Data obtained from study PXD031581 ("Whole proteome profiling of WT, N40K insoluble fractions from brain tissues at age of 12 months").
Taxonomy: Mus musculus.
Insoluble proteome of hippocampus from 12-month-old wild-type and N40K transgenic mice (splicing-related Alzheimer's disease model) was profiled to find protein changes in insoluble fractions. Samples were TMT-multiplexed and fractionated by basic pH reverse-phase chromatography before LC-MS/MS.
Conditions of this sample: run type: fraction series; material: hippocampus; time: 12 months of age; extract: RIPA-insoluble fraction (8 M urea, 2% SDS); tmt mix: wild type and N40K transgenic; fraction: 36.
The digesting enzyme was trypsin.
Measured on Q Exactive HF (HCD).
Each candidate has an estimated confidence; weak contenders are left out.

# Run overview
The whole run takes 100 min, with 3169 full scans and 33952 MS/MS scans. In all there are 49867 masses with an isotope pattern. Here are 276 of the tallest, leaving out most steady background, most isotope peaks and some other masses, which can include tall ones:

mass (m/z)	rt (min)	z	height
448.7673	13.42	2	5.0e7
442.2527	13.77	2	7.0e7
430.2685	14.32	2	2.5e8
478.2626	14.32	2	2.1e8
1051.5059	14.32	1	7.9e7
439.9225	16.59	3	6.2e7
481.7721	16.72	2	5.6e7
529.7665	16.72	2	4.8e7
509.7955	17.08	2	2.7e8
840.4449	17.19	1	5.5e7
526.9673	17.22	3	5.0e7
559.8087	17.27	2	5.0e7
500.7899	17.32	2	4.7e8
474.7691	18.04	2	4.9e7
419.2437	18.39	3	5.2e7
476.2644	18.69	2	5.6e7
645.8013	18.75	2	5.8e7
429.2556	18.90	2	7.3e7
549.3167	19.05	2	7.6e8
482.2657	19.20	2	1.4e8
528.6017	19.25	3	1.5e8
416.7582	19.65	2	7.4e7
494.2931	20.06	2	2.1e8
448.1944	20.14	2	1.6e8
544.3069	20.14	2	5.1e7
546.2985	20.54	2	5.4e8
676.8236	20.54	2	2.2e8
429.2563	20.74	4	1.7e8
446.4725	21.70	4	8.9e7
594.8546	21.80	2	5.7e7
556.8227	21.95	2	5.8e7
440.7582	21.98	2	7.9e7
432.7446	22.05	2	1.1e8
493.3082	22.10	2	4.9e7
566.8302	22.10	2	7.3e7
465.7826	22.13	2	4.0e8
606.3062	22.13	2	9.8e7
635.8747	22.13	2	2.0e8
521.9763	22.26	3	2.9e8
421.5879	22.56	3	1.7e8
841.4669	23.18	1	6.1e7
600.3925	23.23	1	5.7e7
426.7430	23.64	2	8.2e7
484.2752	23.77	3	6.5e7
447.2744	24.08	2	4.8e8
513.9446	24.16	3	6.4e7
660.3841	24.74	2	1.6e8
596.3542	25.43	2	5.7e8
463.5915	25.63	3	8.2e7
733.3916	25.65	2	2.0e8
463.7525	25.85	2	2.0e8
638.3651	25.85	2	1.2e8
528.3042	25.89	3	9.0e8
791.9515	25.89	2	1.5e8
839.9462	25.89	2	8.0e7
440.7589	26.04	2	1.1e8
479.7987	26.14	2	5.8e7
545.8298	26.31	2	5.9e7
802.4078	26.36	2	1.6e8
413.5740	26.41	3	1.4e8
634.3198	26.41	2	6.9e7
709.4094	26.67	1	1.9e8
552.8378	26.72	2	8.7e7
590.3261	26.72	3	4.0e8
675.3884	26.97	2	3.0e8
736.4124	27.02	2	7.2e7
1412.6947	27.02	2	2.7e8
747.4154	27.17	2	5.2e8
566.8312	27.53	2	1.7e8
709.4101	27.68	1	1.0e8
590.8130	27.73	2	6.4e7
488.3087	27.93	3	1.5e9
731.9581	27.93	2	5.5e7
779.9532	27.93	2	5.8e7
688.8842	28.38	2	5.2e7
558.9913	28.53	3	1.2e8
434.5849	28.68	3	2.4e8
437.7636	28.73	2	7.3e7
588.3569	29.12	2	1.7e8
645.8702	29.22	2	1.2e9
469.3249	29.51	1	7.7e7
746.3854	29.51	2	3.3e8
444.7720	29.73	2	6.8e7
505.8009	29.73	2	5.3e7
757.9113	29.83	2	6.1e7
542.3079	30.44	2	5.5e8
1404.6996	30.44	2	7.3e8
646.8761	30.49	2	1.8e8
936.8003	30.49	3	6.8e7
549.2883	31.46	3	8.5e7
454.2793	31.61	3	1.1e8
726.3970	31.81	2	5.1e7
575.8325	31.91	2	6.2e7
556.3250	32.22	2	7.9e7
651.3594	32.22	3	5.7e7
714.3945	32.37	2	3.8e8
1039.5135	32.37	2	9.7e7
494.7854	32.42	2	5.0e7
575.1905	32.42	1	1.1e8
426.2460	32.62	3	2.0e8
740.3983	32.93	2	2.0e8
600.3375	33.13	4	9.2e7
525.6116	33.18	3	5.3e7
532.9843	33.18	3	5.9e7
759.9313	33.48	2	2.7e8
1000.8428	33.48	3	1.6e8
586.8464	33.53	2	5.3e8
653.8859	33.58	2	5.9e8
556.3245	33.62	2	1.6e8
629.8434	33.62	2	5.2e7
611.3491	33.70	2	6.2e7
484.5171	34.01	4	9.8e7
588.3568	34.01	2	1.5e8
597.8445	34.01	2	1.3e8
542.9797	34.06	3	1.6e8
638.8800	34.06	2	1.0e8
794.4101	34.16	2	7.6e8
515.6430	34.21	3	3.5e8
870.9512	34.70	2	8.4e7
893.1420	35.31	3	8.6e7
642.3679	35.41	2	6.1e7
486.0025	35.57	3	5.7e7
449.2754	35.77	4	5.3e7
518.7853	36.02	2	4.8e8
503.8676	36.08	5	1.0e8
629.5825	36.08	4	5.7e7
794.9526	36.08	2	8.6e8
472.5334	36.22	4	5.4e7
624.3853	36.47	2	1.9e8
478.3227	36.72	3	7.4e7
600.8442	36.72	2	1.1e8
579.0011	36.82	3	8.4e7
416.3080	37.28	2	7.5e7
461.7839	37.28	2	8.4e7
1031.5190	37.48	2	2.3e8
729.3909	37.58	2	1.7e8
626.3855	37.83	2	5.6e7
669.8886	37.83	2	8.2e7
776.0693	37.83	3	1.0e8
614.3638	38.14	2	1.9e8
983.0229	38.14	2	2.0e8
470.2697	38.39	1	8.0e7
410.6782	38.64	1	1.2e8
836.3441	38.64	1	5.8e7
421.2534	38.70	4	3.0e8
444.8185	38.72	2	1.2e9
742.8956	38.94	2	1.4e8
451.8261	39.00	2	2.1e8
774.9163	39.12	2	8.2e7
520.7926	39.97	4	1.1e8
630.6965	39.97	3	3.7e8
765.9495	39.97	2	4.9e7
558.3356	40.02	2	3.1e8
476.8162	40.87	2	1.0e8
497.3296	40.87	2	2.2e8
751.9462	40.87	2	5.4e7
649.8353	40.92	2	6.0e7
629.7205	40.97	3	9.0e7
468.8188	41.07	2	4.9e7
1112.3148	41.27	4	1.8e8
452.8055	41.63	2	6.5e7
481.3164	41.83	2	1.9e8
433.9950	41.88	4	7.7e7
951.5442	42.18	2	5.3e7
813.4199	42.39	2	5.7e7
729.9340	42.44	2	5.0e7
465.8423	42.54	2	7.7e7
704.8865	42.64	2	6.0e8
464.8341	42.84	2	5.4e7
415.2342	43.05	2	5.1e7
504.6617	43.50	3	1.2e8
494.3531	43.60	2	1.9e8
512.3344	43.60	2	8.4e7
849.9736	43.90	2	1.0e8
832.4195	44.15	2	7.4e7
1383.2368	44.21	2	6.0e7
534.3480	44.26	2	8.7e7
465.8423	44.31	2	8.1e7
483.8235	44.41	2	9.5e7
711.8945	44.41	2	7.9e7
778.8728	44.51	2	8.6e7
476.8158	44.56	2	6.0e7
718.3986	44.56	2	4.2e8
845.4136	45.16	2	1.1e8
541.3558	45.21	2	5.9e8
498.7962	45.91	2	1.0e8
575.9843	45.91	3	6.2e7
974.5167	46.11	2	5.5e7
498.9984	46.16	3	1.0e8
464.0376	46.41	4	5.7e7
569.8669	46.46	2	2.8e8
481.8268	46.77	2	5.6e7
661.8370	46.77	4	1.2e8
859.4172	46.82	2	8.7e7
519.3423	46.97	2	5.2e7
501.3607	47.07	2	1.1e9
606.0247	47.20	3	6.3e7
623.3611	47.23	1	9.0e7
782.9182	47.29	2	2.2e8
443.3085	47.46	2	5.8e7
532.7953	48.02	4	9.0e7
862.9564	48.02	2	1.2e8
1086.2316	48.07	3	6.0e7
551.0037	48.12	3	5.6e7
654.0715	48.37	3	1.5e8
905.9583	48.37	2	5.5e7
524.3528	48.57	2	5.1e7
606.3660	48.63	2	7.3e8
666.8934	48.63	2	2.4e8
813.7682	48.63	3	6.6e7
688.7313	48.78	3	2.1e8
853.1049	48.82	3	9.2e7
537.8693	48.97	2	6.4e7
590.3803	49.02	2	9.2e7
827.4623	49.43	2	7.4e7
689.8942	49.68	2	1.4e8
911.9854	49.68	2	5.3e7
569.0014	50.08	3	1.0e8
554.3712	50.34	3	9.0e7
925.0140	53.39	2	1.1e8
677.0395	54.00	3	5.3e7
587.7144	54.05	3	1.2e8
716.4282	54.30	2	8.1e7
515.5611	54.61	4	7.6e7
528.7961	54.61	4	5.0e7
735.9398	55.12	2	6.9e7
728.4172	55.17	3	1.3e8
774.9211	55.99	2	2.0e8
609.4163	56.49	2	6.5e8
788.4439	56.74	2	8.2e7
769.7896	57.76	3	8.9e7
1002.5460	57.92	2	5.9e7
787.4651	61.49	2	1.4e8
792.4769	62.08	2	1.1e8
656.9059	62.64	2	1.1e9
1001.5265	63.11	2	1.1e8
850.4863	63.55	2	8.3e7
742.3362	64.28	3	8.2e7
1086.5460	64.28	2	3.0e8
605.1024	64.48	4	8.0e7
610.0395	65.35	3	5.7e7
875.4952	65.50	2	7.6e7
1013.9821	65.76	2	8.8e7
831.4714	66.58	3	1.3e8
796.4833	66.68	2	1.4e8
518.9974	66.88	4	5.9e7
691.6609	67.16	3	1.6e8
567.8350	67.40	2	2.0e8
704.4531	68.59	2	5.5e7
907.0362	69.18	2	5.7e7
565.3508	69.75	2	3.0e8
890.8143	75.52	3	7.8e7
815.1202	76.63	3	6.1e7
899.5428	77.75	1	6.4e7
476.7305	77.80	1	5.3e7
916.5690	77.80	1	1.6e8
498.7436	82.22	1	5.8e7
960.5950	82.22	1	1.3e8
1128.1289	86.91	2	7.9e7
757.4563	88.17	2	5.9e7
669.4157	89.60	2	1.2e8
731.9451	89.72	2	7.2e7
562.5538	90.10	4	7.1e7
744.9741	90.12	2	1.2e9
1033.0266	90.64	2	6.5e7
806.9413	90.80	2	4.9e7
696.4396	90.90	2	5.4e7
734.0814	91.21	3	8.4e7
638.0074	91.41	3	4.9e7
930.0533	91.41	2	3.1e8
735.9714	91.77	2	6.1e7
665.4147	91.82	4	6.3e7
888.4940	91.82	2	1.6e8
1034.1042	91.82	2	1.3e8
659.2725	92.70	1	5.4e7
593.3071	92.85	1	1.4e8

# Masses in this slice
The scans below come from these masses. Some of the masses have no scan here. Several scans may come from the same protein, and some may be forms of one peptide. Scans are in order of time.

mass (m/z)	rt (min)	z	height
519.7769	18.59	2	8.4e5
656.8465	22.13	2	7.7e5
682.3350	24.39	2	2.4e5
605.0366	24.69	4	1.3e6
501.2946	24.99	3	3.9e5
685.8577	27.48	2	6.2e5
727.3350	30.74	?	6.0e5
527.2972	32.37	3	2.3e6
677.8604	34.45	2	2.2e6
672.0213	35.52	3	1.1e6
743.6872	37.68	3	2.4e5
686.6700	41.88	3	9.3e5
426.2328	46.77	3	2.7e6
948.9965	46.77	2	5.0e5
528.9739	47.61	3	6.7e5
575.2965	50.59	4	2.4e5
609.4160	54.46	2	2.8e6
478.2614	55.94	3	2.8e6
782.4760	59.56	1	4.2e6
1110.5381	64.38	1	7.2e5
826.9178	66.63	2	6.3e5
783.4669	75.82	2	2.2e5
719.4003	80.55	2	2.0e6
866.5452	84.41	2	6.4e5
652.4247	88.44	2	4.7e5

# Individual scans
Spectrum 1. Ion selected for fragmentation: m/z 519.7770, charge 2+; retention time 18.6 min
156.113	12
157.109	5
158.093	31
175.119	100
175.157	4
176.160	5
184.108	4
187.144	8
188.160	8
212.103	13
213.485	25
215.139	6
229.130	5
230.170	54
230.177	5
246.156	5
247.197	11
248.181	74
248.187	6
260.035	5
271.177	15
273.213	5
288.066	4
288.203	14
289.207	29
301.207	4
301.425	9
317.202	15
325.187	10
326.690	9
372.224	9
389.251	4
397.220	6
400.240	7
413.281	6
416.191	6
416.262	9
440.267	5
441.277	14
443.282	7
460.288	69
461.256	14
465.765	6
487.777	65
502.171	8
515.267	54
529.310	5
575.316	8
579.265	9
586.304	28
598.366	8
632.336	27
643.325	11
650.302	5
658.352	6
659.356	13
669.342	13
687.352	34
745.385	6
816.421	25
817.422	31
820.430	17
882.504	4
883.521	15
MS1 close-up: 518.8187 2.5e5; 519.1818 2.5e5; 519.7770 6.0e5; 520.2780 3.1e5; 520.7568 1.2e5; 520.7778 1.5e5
Peptide call: [+229.1629]-SM[+15.9949]DATLR, secure, 99%
Source protein: Charged multivesicular body protein 1B2 (Chmp1b2, Q9CQD4)
Peak identities: 175.119 y1; 288.203 y2; 389.251 y3; 460.288 y4; 575.316 y5; 317.202 b1; 579.265 b3; 650.302 b4; 157.109 y1-H2O; 158.093 y1-NH3; 271.177 y2-NH3; 372.224 y3-NH3; 658.352 y6-CH4SO; 400.240 b2-CH4SO; 515.267 b3-CH4SO; 586.304 b4-CH4SO; 687.352 b5-CH4SO; 289.207 a1; 487.777 p-CH4SO++; 230.170 cleaved tag

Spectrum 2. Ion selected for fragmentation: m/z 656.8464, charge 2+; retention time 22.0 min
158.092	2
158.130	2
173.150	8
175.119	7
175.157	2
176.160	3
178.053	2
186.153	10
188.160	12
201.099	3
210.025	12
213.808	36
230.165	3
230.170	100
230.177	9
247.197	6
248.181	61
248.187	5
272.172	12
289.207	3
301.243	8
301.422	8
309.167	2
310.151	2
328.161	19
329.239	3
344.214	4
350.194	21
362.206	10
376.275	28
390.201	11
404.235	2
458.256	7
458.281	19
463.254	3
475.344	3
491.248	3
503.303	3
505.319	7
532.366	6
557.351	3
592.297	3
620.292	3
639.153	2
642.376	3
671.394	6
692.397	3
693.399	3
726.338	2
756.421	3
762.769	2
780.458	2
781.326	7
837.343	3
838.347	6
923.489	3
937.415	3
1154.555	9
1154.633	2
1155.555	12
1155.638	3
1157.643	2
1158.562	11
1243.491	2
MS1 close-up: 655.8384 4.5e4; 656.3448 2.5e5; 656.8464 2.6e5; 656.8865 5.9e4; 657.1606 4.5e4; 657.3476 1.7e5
Peptide call: [+229.1629]-C[+57.0215]TEC[+57.0215]GVK[+229.1629] picked at isotope +1, favoured, 75%
Source protein: Protein unc-13 homolog A (Unc13a, Q4KUS2), if the peptide is right
Peak identities: 376.275 y1; 475.344 y2; 532.366 y3; 692.397 y4; 390.201 b1; 491.248 b2; 620.292 b3; 837.343 b5; 362.206 a1; 463.254 a2; 592.297 a3; 230.170 cleaved tag; 693.399 y4 13C; 838.347 b5 13C

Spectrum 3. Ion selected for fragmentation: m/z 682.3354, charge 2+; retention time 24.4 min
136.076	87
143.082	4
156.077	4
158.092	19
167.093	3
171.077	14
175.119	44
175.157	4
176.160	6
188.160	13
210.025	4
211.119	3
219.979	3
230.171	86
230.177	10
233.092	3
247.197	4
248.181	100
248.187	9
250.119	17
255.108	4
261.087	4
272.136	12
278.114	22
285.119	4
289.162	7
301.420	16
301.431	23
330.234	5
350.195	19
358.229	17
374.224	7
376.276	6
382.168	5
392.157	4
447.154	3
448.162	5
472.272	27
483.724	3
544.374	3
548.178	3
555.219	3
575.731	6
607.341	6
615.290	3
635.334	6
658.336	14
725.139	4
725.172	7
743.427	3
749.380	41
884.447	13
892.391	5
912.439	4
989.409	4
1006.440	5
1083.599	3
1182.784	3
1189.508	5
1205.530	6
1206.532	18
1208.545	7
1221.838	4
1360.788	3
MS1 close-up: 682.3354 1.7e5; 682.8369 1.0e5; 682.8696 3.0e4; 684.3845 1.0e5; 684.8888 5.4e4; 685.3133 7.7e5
Peptide call: [+229.1629]-QNYNYYNR, secure, 99%
Source protein: Voltage-dependent L-type calcium channel subunit alpha-1D (Cacna1d, Q99246)
Peak identities: 175.119 y1; 289.162 y2; 615.290 y4; 892.391 y6; 1006.440 y7; 358.229 b1; 472.272 b2; 635.334 b3; 749.380 b4; 912.439 b5; 158.092 y1-NH3; 272.136 y2-NH3; 989.409 y7-NH3; 330.234 a1; 607.341 a3; 884.447 a5; 392.157 int. NYN; 555.219 int. NYNY; 136.076 immonium Y; 230.171 cleaved tag

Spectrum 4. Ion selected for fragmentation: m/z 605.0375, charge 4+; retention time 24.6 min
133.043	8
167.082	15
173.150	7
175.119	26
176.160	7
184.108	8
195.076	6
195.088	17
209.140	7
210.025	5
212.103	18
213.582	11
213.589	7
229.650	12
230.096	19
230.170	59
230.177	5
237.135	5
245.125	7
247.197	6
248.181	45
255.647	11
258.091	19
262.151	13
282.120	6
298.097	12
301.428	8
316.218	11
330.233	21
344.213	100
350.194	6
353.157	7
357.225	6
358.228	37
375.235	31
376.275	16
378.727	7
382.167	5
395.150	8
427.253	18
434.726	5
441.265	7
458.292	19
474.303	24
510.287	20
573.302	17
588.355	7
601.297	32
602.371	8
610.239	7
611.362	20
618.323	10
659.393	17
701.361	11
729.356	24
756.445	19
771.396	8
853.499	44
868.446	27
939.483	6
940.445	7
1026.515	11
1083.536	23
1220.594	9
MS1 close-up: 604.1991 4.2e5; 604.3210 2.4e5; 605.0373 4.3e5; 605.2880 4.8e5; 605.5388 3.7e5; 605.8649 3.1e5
Peptide call: [+229.1629]-NPC[+57.0215]QPNPC[+57.0215]HGSAPC[+57.0215]HVLSR, secure, 99%
Source protein: Agrin (Agrn, A2ASQ1)
Peak identities: 175.119 y1; 262.151 y2; 375.235 y3; 474.303 y4; 611.362 y5; 771.396 y6; 868.446 y7; 434.726 y7++; 939.483 y8; 1026.515 y9; 1083.536 y10; 1220.594 y11; 344.213 b1; 441.265 b2; 601.297 b3; 729.356 b4; 940.445 b6; 245.125 y2-NH3; 357.225 y3-H2O; 316.218 a1; 573.302 a3; 701.361 a4; 184.108 int. PN-CO; 195.088 int. HG; 209.140 int. HV-CO; 212.103 int. PN; 230.096 int. PC[+57.0215]-CO; 237.135 int. HV; 258.091 int. PC[+57.0215]; 282.120 int. HGS; 298.097 int. C[+57.0215]H; 353.157 int. HGSA; 395.150 int. PC[+57.0215]H; 610.239 int. PC[+57.0215]HGSA; 133.043 immonium C(cam); 230.170 cleaved tag

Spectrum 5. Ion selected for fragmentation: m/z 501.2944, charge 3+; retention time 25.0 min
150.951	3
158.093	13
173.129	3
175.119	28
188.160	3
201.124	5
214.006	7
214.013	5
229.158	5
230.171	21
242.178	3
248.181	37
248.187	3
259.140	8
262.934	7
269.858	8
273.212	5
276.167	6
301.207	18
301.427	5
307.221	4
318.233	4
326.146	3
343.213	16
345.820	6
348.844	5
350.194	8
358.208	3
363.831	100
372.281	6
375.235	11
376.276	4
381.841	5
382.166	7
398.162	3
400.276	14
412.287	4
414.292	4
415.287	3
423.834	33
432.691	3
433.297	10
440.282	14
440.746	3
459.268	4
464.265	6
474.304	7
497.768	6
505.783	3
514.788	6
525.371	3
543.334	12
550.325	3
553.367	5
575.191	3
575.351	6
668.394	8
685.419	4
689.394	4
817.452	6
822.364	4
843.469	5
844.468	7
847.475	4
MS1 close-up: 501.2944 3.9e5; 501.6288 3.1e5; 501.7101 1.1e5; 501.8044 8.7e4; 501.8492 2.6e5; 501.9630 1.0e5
Peptide call: [+229.1629]-ARIDQNTVVTR, secure, 99%
Source protein: Microtubule-associated tumor suppressor candidate 2 homolog (Mtus2, Q3UHD3)
Peak identities: 175.119 y1; 276.167 y2; 375.235 y3; 474.304 y4; 575.351 y5; 689.394 y6; 817.452 y7; 301.207 b1; 229.158 b2++; 685.419 b4; 343.213 b4++; 464.265 b6++; 514.788 b7++; 158.093 y1-NH3; 259.140 y2-NH3; 358.208 y3-NH3; 440.282 b2-NH3; 553.367 b3-NH3; 668.394 b4-NH3; 505.783 b7-H2O++; 273.212 a1; 230.171 cleaved tag

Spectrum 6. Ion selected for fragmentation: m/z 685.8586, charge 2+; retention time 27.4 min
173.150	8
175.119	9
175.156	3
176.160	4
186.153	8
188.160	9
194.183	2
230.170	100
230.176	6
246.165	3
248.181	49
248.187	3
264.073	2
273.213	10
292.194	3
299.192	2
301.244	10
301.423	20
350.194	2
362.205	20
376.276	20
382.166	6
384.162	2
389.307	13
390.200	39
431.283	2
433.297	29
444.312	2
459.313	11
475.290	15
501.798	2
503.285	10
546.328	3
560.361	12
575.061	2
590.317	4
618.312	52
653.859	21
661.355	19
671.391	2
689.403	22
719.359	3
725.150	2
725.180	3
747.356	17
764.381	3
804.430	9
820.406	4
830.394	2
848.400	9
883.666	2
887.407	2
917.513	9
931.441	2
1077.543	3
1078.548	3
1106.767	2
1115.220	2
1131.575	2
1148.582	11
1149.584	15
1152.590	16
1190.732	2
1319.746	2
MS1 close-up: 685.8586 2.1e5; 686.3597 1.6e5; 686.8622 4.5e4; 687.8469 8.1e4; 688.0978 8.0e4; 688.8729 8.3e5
Peptide call: [+229.1629]-C[+57.0215]IDETM[+15.9949]K[+229.1629], secure, 99%
Source protein: Ras GTPase-activating protein 3 (Rasa3, Q60790)
Peak identities: 376.276 y1; 390.200 b1; 503.285 b2; 618.312 b3; 747.356 b4; 848.400 b5; 459.313 y2-CH4SO; 560.361 y3-CH4SO; 689.403 y4-CH4SO; 804.430 y5-CH4SO; 917.513 y6-CH4SO; 830.394 b5-H2O; 931.441 b6-CH4SO; 362.205 a1; 475.290 a2; 590.317 a3; 719.359 a4; 820.406 a5; 653.859 p-CH4SO++; 230.170 cleaved tag

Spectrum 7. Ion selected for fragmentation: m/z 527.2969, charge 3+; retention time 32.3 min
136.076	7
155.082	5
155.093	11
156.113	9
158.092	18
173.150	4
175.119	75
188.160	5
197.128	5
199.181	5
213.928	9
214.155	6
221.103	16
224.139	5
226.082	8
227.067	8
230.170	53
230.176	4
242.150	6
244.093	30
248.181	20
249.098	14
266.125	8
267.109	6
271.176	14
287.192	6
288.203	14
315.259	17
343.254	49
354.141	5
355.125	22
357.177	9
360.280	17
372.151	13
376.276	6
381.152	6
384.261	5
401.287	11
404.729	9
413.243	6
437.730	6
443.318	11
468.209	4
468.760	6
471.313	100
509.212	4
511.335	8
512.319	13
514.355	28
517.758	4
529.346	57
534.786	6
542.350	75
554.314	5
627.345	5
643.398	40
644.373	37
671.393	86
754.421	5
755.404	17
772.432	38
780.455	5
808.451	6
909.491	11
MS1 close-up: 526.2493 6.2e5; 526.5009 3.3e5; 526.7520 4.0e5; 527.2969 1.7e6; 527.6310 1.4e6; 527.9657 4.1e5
Peptide call: [+229.1629]-LQAEHQDQLLR, secure, 99%
Source protein: Microtubule-associated tumor suppressor candidate 2 homolog (Mtus2, Q3UHD3)
Peak identities: 175.119 y1; 288.203 y2; 401.287 y3; 529.346 y4; 644.373 y5; 772.432 y6; 909.491 y7; 343.254 b1; 471.313 b2; 542.350 b3; 671.393 b4; 808.451 b5; 404.729 b5++; 468.760 b6++; 158.092 y1-NH3; 271.176 y2-NH3; 384.261 y3-NH3; 511.335 y4-H2O; 512.319 y4-NH3; 627.345 y5-NH3; 754.421 y6-H2O; 755.404 y6-NH3; 517.758 b7-NH3++; 315.259 a1; 443.318 a2; 514.355 a3; 643.398 a4; 780.455 a5; 214.155 int. QL-CO; 242.150 int. QL; 244.093 int. QD; 249.098 int. EH-H2O; 266.125 int. HQ; 267.109 int. EH; 357.177 int. DQL; 372.151 int. QDQ; 381.152 int. HQD; 509.212 int. HQDQ; 230.170 cleaved tag

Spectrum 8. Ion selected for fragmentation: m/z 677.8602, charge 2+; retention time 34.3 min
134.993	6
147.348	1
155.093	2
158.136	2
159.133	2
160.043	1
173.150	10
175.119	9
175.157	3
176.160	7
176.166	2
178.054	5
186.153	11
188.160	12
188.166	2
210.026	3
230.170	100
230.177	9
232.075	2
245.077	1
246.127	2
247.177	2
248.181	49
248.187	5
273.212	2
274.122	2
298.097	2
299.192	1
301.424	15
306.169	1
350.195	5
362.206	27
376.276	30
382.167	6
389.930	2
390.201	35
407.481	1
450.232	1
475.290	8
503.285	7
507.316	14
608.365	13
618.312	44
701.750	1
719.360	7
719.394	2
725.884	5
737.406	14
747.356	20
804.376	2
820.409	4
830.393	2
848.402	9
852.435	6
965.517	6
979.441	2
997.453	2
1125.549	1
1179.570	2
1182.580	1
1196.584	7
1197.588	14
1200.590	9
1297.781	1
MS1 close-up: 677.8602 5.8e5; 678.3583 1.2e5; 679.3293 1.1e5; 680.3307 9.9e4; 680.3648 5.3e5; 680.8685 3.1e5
Against scan 6, this peptide measures about 16.00 Da lighter. Recurring here: that scan's b1, b2, b3, b4, b5 and y1.
Peptide call: [+229.1629]-C[+57.0215]IDETMK[+229.1629], secure, 99%
Source protein: Ras GTPase-activating protein 3 (Rasa3, Q60790)
Peak identities: 376.276 y1; 507.316 y2; 608.365 y3; 737.406 y4; 852.435 y5; 965.517 y6; 390.201 b1; 503.285 b2; 618.312 b3; 747.356 b4; 848.402 b5; 979.441 b6; 719.394 y4-H2O; 830.393 b5-H2O; 362.206 a1; 475.290 a2; 719.360 a4; 820.409 a5; 245.077 int. DE; 230.170 cleaved tag

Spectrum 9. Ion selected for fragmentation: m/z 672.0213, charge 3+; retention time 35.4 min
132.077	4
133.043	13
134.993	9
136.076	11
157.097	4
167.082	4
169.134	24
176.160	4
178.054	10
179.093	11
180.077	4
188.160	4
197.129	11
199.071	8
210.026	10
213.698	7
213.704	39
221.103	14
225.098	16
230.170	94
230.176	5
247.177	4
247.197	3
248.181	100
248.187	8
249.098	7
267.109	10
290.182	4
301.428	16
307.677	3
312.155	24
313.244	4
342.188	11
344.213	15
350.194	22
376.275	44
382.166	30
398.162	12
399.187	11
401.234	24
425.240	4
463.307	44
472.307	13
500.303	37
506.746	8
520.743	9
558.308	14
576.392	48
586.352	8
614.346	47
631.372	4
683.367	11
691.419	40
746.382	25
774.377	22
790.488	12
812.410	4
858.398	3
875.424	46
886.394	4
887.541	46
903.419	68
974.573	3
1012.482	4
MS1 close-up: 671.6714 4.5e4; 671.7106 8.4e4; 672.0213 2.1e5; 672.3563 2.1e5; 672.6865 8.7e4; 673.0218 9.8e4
Peptide call: [+229.1629]-NGVNC[+57.0215]EHSPVDLSK[+229.1629], secure, 99%
Source protein: Electroneutral sodium bicarbonate exchanger 1 (Slc4a8, Q8JZR6)
Peak identities: 376.275 y1; 463.307 y2; 576.392 y3; 691.419 y4; 790.488 y5; 887.541 y6; 974.573 y7; 344.213 b1; 401.234 b2; 500.303 b3; 614.346 b4; 774.377 b5; 903.419 b6; 520.743 b7++; 886.394 b6-NH3; 472.307 a3; 586.352 a4; 746.382 a5; 875.424 a6; 157.097 int. GV; 169.134 int. PV-CO; 197.129 int. PV; 225.098 int. HS; 249.098 int. EH-H2O; 267.109 int. EH; 312.155 int. PVD; 399.187 int. SPVD; 425.240 int. PVDL; 133.043 immonium C(cam); 230.170 cleaved tag

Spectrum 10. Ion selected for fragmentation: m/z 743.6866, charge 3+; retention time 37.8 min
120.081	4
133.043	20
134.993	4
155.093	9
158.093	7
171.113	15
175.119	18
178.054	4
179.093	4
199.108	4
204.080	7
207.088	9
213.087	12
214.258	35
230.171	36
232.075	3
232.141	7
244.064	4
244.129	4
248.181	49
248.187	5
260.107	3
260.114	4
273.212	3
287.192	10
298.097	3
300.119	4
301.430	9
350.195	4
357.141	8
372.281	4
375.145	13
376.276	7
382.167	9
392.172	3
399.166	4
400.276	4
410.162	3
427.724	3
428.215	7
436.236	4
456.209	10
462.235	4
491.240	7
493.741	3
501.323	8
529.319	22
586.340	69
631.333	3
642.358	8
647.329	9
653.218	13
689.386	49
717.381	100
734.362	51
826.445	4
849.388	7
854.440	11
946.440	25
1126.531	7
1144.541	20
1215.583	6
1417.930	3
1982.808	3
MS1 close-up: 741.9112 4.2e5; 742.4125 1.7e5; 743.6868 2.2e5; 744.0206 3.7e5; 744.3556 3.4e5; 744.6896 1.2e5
Peptide call: [+229.1629]-GLEGMHC[+57.0215]APTPDSGVVC[+57.0215]GR, secure, 99%
Source protein: Neuronal acetylcholine receptor subunit alpha-7 (Chrna7, P49582)
Peak identities: 175.119 y1; 232.141 y2; 392.172 y3; 491.240 y4; 647.329 y6; 734.362 y7; 849.388 y8; 946.440 y9; 1144.541 y11; 1215.583 y12; 287.192 b1; 400.276 b2; 529.319 b3; 586.340 b4; 717.381 b5; 854.440 b6; 427.724 b6++; 158.093 y1-NH3; 375.145 y3-NH3; 1126.531 y11-H2O; 372.281 a2; 501.323 a3; 689.386 a5; 826.445 a6; 171.113 int. PT-CO; 199.108 int. PT; 204.080 int. C[+57.0215]A-CO; 213.087 int. PD; 232.075 int. C[+57.0215]A; 244.129 int. SGV; 260.107 int. VC[+57.0215]; 298.097 int. HC[+57.0215]; 300.119 int. PDS; 357.141 int. PDSG; 456.209 int. PDSGV; 133.043 immonium C(cam); 230.171 cleaved tag

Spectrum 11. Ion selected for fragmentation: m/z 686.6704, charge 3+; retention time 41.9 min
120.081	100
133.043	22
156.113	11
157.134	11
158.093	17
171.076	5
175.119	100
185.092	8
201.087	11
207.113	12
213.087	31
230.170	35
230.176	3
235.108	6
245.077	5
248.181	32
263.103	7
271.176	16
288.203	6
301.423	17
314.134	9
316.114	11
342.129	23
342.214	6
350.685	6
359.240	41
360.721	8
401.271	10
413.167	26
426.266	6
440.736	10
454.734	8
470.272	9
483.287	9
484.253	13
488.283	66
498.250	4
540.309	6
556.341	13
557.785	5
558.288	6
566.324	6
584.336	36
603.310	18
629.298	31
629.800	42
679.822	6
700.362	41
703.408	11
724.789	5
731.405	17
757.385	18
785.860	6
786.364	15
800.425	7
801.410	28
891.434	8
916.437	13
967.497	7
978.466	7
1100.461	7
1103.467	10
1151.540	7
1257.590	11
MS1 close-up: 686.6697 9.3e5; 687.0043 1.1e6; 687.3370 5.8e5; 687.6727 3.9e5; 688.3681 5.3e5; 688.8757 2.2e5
Peptide call: [+229.1629]-GRGTFC[+57.0215]SFDTPDEAIR, secure, 99%
Source protein: 4-aminobutyrate aminotransferase, mitochondrial (Abat, P61922)
Peak identities: 175.119 y1; 288.203 y2; 359.240 y3; 488.283 y4; 603.310 y5; 700.362 y6; 350.685 y6++; 801.410 y7; 916.437 y8; 454.734 b6++; 498.250 b7++; 1257.590 b9; 629.298 b9++; 679.822 b10++; 785.860 b12++; 158.093 y1-NH3; 271.176 y2-NH3; 342.214 y3-NH3; 470.272 y4-H2O; 426.266 b2-NH3; 483.287 b3-NH3; 584.336 b4-NH3; 731.405 b5-NH3; 891.434 b6-NH3; 978.466 b7-NH3; 185.092 int. PD-CO; 201.087 int. EA; 207.113 int. SF-CO; 213.087 int. PD; 235.108 int. SF; 245.077 int. DE; 263.103 int. FD; 314.134 int. DTP; 316.114 int. DEA; 342.129 int. PDE; 413.167 int. PDEA; 120.081 immonium F; 133.043 immonium C(cam); 230.170 cleaved tag; 629.800 b9++ 13C

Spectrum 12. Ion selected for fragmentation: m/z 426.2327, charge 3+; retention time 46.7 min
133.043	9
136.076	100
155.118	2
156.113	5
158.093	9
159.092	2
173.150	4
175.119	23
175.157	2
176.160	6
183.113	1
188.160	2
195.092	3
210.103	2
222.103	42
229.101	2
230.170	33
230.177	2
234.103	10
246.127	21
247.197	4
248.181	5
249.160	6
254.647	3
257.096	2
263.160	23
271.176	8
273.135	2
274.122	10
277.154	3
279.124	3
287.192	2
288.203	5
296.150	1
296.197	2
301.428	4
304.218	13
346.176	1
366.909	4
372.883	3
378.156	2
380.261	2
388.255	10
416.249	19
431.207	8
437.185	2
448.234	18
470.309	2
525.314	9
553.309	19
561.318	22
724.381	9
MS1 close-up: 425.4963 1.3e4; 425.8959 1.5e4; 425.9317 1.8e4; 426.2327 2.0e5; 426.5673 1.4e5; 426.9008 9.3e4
Peptide call: [+229.1629]-WHYLC[+57.0215]LR, secure, 99%
Source protein: Fibroblast growth factor receptor substrate 2 (Frs2, Q8C180)
Peak identities: 175.119 y1; 288.203 y2; 448.234 y3; 561.318 y4; 724.381 y5; 416.249 b1; 553.309 b2; 277.154 b2++; 158.093 y1-NH3; 271.176 y2-NH3; 431.207 y3-NH3; 388.255 a1; 525.314 a2; 246.127 int. LC[+57.0215]-CO; 274.122 int. LC[+57.0215]; 437.185 int. YLC[+57.0215]; 133.043 immonium C(cam); 136.076 immonium Y; 159.092 immonium W; 230.170 cleaved tag

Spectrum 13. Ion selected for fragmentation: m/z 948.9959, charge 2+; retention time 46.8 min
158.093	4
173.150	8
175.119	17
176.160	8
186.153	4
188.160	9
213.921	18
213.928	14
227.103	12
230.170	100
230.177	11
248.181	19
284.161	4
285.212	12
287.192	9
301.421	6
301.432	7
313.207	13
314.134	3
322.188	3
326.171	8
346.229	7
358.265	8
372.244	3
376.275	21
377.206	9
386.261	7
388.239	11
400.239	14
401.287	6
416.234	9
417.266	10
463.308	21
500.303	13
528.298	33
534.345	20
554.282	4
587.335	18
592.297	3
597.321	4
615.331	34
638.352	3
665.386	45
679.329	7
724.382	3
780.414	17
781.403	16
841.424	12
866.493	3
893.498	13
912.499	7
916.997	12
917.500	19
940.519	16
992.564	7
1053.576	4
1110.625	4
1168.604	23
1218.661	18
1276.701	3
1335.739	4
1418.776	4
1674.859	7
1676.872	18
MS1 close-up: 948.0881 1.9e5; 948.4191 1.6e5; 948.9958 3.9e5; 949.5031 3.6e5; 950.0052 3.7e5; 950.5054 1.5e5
Peptide call: [+229.1629]-M[+15.9949]SQSPEVLDMASK[+229.1629], secure, 99%
Source protein: Laminin subunit alpha-3 (Lama3, Q61789)
Peak identities: 376.275 y1; 463.308 y2; 534.345 y3; 665.386 y4; 780.414 y5; 893.498 y6; 992.564 y7; 1218.661 y9; 377.206 b1; 592.297 b3; 679.329 b4; 358.265 y1-H2O; 400.239 b2-CH4SO; 528.298 b3-CH4SO; 615.331 b4-CH4SO; 841.424 b6-CH4SO; 1053.576 b8-CH4SO; 1168.604 b9-CH4SO; 916.997 p-CH4SO++; 314.134 int. SPE; 326.171 int. PEV; 554.282 int. PEVLD; 230.170 cleaved tag; 917.500 p-CH4SO++ 13C

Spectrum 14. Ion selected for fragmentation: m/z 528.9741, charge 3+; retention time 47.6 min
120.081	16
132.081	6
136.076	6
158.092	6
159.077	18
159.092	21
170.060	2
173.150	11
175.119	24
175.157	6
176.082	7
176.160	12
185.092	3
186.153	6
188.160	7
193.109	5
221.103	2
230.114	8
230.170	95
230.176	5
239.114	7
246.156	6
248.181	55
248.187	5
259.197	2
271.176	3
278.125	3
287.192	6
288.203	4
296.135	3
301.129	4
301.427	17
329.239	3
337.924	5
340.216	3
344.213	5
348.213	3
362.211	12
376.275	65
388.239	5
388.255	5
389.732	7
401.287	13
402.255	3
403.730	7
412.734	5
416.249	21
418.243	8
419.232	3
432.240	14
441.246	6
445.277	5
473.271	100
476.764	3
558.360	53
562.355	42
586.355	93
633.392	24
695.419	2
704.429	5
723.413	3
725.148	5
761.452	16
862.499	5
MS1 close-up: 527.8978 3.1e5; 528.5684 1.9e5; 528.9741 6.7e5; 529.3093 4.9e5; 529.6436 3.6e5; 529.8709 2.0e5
Peptide call: [+229.1629]-WGIHTGAAWK[+229.1629], secure, 99%
Source protein: B9 domain-containing protein 2 (B9d2, Q3UK10)
Peak identities: 376.275 y1; 562.355 y2; 633.392 y3; 704.429 y4; 761.452 y5; 862.499 y6; 416.249 b1; 473.271 b2; 586.355 b3; 723.413 b4; 362.211 b4++; 412.734 b5++; 441.246 b6++; 476.764 b7++; 403.730 b5-H2O++; 432.240 b6-H2O++; 388.255 a1; 445.277 a2; 558.360 a3; 695.419 a4; 159.077 int. TG; 221.103 int. HT-H2O; 230.114 int. TGA; 239.114 int. HT; 278.125 int. HTG-H2O; 296.135 int. HTG; 159.092 immonium W; 230.170 cleaved tag

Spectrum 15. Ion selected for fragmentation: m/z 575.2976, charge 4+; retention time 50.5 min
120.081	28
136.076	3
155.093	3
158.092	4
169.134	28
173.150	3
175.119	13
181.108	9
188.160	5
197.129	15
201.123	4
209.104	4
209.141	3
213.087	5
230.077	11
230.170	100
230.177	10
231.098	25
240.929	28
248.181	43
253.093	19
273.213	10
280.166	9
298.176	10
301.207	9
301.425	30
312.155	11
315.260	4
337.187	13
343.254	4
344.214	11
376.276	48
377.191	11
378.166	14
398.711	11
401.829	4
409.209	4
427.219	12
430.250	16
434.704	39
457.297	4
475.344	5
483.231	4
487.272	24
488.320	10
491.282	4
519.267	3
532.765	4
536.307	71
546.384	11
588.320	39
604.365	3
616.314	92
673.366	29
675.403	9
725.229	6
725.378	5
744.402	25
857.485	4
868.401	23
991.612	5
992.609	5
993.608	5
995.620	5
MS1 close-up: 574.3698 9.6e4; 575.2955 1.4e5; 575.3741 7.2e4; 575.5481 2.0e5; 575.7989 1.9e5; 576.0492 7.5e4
Peptide call: [+229.1629]-AEGEHDPVTEFIAHC[+57.0215]K[+229.1629], secure, 99%
Source protein: Negative elongation factor D (Nelfcd, Q922L6)
Peak identities: 376.276 y1; 536.307 y2; 673.366 y3; 337.187 y3++; 744.402 y4; 857.485 y5; 301.207 b1; 430.250 b2; 487.272 b3; 616.314 b4; 377.191 b5++; 868.401 b6; 434.704 b6++; 483.231 b7++; 532.765 b8++; 273.213 a1; 588.320 a4; 169.134 int. PV-CO; 181.108 int. AH-CO; 197.129 int. PV; 201.123 int. VT; 209.104 int. AH; 213.087 int. DP; 231.098 int. TE; 253.093 int. HD; 280.166 int. PVT-H2O; 298.176 int. PVT; 312.155 int. DPV; 378.166 int. TEF; 427.219 int. PVTE; 120.081 immonium F; 230.170 cleaved tag

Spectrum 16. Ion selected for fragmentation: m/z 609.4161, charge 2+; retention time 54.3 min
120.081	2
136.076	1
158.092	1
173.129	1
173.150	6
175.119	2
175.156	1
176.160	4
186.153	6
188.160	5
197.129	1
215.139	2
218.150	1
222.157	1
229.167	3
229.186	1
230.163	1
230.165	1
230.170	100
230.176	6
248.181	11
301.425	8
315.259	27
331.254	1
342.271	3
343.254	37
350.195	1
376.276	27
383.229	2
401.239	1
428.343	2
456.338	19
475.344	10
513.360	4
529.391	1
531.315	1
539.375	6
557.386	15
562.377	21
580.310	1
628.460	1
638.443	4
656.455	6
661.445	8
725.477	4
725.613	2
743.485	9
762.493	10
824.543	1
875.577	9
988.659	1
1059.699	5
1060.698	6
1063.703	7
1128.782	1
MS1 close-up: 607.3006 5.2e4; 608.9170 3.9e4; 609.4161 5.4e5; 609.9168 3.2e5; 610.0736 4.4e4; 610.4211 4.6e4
Peptide call: [+229.1629]-IITVSVK[+229.1629], secure, 99%
Source protein: Eukaryotic translation initiation factor 4 gamma 3 (Eif4g3, Q80XI3)
Peak identities: 376.276 y1; 475.344 y2; 562.377 y3; 661.445 y4; 762.493 y5; 875.577 y6; 343.254 b1; 456.338 b2; 557.386 b3; 656.455 b4; 743.485 b5; 539.375 b3-H2O; 638.443 b4-H2O; 725.477 b5-H2O; 824.543 b6-H2O; 315.259 a1; 428.343 a2; 529.391 a3; 628.460 a4; 197.129 int. IT-H2O; 215.139 int. IT; 401.239 int. ITVS; 230.170 cleaved tag

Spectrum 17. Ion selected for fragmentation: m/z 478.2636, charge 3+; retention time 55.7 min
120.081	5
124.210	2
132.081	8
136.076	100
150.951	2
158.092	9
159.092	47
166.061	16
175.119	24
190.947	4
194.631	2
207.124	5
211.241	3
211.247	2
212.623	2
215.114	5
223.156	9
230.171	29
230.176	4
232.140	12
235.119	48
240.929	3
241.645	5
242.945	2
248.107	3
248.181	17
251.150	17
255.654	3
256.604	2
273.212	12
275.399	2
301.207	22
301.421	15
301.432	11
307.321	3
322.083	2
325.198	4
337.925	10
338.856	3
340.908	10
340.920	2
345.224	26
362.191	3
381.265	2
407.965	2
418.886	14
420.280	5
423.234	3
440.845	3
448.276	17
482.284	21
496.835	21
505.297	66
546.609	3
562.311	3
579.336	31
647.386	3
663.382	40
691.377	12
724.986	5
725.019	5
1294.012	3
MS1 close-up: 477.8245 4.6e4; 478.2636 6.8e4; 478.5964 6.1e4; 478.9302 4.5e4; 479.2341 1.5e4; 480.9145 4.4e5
Peptide call: [+229.1629]-AFGWYPHLGR, secure, 99%
Source protein: Lactadherin (Mfge8, P21956)
Peak identities: 175.119 y1; 232.140 y2; 345.224 y3; 482.284 y4; 241.645 y4++; 579.336 y5; 301.207 b1; 448.276 b2; 505.297 b3; 691.377 b4; 158.092 y1-NH3; 215.114 y2-NH3; 562.311 y5-NH3; 273.212 a1; 420.280 a2; 663.382 a4; 207.124 int. PH-CO; 223.156 int. HL-CO; 235.119 int. PH; 251.150 int. HL; 120.081 immonium F; 136.076 immonium Y; 159.092 immonium W; 230.171 cleaved tag

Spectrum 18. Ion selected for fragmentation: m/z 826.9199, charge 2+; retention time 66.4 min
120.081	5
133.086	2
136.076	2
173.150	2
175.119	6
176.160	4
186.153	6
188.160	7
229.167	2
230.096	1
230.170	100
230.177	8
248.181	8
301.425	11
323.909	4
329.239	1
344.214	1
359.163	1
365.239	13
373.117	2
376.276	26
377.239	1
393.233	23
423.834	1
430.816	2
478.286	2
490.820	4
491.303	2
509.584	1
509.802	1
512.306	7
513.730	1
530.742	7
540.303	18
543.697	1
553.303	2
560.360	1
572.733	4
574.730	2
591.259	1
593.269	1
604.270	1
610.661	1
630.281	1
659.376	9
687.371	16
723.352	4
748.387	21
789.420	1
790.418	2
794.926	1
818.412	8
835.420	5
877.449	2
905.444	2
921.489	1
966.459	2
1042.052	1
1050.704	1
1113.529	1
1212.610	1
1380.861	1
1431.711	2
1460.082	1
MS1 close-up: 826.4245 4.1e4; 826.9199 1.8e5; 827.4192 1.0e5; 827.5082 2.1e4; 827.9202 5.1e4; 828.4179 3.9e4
Peptide call: [+229.1629]-YFFMSPC[+57.0215]DK[+229.1629], secure, 99%
Source protein: Mucolipin-1 (Mcoln1, Q99J21)
Peak identities: 376.276 y1; 491.303 y2; 748.387 y4; 835.420 y5; 966.459 y6; 1113.529 y7; 393.233 b1; 540.303 b2; 687.371 b3; 818.412 b4; 905.444 b5; 365.239 a1; 512.306 a2; 659.376 a3; 790.418 a4; 877.449 a5; 373.117 int. PC[+57.0215]D; 120.081 immonium F; 136.076 immonium Y; 230.170 cleaved tag

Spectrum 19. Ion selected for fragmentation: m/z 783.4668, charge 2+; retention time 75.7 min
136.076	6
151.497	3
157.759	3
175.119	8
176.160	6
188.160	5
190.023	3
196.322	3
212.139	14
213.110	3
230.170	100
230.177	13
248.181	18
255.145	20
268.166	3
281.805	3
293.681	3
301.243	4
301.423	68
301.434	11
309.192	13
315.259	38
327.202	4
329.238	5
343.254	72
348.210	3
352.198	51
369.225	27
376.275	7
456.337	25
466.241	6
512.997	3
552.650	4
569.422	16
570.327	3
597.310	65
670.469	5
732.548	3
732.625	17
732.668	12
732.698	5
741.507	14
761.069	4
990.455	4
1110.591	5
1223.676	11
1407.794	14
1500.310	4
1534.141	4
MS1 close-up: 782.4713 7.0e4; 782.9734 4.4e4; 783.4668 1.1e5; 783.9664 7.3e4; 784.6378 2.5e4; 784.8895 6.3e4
Peptide call: [+229.1629]-LILTALDGGNPPR, secure, 99%
Source protein: Protocadherin beta 2 (Pcdhb2, Q91Y00)
Peak identities: 175.119 y1; 369.225 y3; 597.310 y6; 1110.591 y11; 1223.676 y12; 343.254 b1; 456.337 b2; 569.422 b3; 670.469 b4; 741.507 b5; 255.145 y2-NH3; 352.198 y3-NH3; 466.241 y4-NH3; 315.259 a1; 230.170 cleaved tag

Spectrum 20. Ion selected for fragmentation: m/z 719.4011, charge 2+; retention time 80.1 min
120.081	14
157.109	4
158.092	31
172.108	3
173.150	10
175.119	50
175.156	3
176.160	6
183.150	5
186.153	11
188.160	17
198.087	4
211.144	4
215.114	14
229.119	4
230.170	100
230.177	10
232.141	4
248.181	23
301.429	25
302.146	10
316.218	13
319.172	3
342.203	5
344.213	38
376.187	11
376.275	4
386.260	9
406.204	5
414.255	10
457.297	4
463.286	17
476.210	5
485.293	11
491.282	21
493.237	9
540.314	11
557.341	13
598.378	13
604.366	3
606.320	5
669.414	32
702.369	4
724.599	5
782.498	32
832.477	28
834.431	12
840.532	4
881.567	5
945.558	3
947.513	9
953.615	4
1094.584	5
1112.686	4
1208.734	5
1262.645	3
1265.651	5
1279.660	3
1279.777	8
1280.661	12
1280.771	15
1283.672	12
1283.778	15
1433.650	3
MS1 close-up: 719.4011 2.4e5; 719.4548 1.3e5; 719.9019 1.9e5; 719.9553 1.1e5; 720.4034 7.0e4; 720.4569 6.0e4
Peptide call: [+229.1629]-NFLDLISSSGR, secure, 99%
Source protein: Ras GTPase-activating protein 3 (Rasa3, Q60790)
Peak identities: 175.119 y1; 232.141 y2; 319.172 y3; 406.204 y4; 493.237 y5; 606.320 y6; 834.431 y8; 947.513 y9; 1094.584 y10; 344.213 b1; 491.282 b2; 604.366 b3; 832.477 b5; 945.558 b6; 157.109 y1-H2O; 158.092 y1-NH3; 215.114 y2-NH3; 302.146 y3-NH3; 476.210 y5-NH3; 702.369 b4-NH3; 316.218 a1; 463.286 a2; 342.203 int. LDL; 376.187 int. FLD; 120.081 immonium F; 230.170 cleaved tag

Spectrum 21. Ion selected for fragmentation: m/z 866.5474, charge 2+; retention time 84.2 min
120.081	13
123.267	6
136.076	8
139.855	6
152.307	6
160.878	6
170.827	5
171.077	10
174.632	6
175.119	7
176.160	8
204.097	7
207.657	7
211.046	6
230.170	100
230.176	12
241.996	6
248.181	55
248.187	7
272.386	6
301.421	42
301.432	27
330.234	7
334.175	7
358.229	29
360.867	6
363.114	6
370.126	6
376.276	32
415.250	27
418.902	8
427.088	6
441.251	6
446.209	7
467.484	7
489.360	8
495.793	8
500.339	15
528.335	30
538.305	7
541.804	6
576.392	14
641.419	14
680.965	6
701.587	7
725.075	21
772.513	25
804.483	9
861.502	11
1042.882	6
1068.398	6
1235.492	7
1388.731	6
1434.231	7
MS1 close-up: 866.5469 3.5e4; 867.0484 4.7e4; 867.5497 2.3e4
Peptide call: [+229.1629]-QGLLYGVPVSLK[+229.1629], secure, 99%
Source protein: Fatty-acid amide hydrolase 1 (Faah, O08914)
Peak identities: 376.276 y1; 489.360 y2; 576.392 y3; 772.513 y5; 358.229 b1; 415.250 b2; 528.335 b3; 641.419 b4; 804.483 b5; 861.502 b6; 330.234 a1; 500.339 a3; 334.175 int. LYG; 136.076 immonium Y; 230.170 cleaved tag

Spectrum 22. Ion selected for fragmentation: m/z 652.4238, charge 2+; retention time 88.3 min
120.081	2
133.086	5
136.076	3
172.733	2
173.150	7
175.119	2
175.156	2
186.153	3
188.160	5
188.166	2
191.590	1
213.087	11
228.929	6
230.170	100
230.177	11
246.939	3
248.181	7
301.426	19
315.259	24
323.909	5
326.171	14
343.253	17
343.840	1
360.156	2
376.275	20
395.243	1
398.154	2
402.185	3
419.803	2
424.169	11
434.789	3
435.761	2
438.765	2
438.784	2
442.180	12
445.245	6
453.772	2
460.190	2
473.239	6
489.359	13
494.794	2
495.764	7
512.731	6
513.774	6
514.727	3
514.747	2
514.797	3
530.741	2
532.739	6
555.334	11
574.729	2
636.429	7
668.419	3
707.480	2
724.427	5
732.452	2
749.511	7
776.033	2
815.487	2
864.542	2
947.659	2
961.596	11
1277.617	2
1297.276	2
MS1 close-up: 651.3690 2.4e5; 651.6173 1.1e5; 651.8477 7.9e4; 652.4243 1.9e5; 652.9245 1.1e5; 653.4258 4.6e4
Peptide call: [+229.1629]-LPDLFIK[+229.1629], secure, 99%
Source protein: Laminin subunit alpha-3 (Lama3, Q61789)
Peak identities: 376.275 y1; 489.359 y2; 636.429 y3; 749.511 y4; 864.542 y5; 961.596 y6; 343.253 b1; 555.334 b3; 668.419 b4; 815.487 b5; 315.259 a1; 326.171 int. PDL; 473.239 int. PDLF; 120.081 immonium F; 230.170 cleaved tag

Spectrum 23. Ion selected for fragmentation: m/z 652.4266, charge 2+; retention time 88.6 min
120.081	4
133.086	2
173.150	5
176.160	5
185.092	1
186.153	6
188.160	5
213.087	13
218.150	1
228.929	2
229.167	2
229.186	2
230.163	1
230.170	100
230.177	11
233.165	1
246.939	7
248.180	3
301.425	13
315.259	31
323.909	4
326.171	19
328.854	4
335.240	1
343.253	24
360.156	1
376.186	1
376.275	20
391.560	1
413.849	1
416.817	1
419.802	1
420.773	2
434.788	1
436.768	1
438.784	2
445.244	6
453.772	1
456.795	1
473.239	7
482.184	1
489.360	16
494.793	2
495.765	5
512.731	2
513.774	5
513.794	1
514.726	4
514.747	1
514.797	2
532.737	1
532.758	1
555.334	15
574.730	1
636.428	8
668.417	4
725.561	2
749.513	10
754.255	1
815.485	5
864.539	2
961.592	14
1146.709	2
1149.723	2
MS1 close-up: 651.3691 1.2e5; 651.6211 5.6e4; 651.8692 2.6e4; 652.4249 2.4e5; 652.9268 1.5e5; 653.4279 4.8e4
The same precursor as scan 22 and at about the same time. The peaks in common include scan 22's b4, b5, y1, y2, y3, y4, y5 and y6.
Peptide call: [+229.1629]-LPDLFIK[+229.1629], secure, 99%
Source protein: Laminin subunit alpha-3 (Lama3, Q61789)
Peak identities: 376.275 y1; 489.360 y2; 636.428 y3; 749.513 y4; 864.539 y5; 961.592 y6; 343.253 b1; 555.334 b3; 668.417 b4; 815.485 b5; 315.259 a1; 326.171 int. PDL; 376.186 int. DLF; 473.239 int. PDLF; 120.081 immonium F; 230.170 cleaved tag

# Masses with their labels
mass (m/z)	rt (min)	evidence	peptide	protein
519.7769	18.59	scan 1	[+229.1629]-SM[+15.9949]DATLR	Chmp1b2
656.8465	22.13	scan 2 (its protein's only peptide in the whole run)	[+229.1629]-C[+57.0215]TEC[+57.0215]GVK[+229.1629] picked at isotope +1 (uncertain)	Unc13a, if the peptide is right (rests on one peptide)
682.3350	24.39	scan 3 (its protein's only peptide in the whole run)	[+229.1629]-QNYNYYNR	Cacna1d (rests on one peptide)
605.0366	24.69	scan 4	[+229.1629]-NPC[+57.0215]QPNPC[+57.0215]HGSAPC[+57.0215]HVLSR	Agrn
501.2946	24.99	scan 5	[+229.1629]-ARIDQNTVVTR	Mtus2
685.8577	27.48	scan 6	[+229.1629]-C[+57.0215]IDETM[+15.9949]K[+229.1629]	Rasa3
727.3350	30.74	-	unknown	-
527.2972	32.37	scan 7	[+229.1629]-LQAEHQDQLLR	Mtus2
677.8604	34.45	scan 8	[+229.1629]-C[+57.0215]IDETMK[+229.1629]	Rasa3
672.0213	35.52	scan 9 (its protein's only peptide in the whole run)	[+229.1629]-NGVNC[+57.0215]EHSPVDLSK[+229.1629]	Slc4a8 (rests on one peptide)
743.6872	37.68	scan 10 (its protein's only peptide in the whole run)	[+229.1629]-GLEGMHC[+57.0215]APTPDSGVVC[+57.0215]GR	Chrna7 (rests on one peptide)
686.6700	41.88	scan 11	[+229.1629]-GRGTFC[+57.0215]SFDTPDEAIR	Abat
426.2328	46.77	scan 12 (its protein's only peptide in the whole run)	[+229.1629]-WHYLC[+57.0215]LR	Frs2 (rests on one peptide)
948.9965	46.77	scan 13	[+229.1629]-M[+15.9949]SQSPEVLDMASK[+229.1629]	Lama3
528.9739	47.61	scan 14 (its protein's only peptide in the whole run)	[+229.1629]-WGIHTGAAWK[+229.1629]	B9d2 (rests on one peptide)
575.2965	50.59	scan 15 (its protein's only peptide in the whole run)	[+229.1629]-AEGEHDPVTEFIAHC[+57.0215]K[+229.1629]	Nelfcd (rests on one peptide)
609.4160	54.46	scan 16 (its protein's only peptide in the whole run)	[+229.1629]-IITVSVK[+229.1629]	Eif4g3 (rests on one peptide)
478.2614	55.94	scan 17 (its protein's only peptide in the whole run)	[+229.1629]-AFGWYPHLGR	Mfge8 (rests on one peptide)
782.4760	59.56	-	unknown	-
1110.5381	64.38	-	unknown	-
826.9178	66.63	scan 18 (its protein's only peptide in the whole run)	[+229.1629]-YFFMSPC[+57.0215]DK[+229.1629]	Mcoln1 (rests on one peptide)
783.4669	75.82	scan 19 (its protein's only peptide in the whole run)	[+229.1629]-LILTALDGGNPPR	Pcdhb2 (rests on one peptide)
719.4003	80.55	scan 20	[+229.1629]-NFLDLISSSGR	Rasa3
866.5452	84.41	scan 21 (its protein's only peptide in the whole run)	[+229.1629]-QGLLYGVPVSLK[+229.1629]	Faah (rests on one peptide)
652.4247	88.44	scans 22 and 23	[+229.1629]-LPDLFIK[+229.1629]	Lama3

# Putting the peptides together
- Scans 5 and 7: 2 peptides of Microtubule-associated tumor suppressor candidate 2 homolog (Mtus2, Q3UHD3). These scans cover residues 1099-1109 and 1273-1283 of its 1353 residues.
- Scans 6, 8 and 20: 2 peptides of Ras GTPase-activating protein 3 (Rasa3, Q60790). These scans cover residues 379-385 and 556-566 of its 834 residues.
- Scans 13, 22 and 23: 2 peptides of Laminin subunit alpha-3 (Lama3, Q61789). These scans cover residues 2342-2348 and 2900-2912 of its 3330 residues.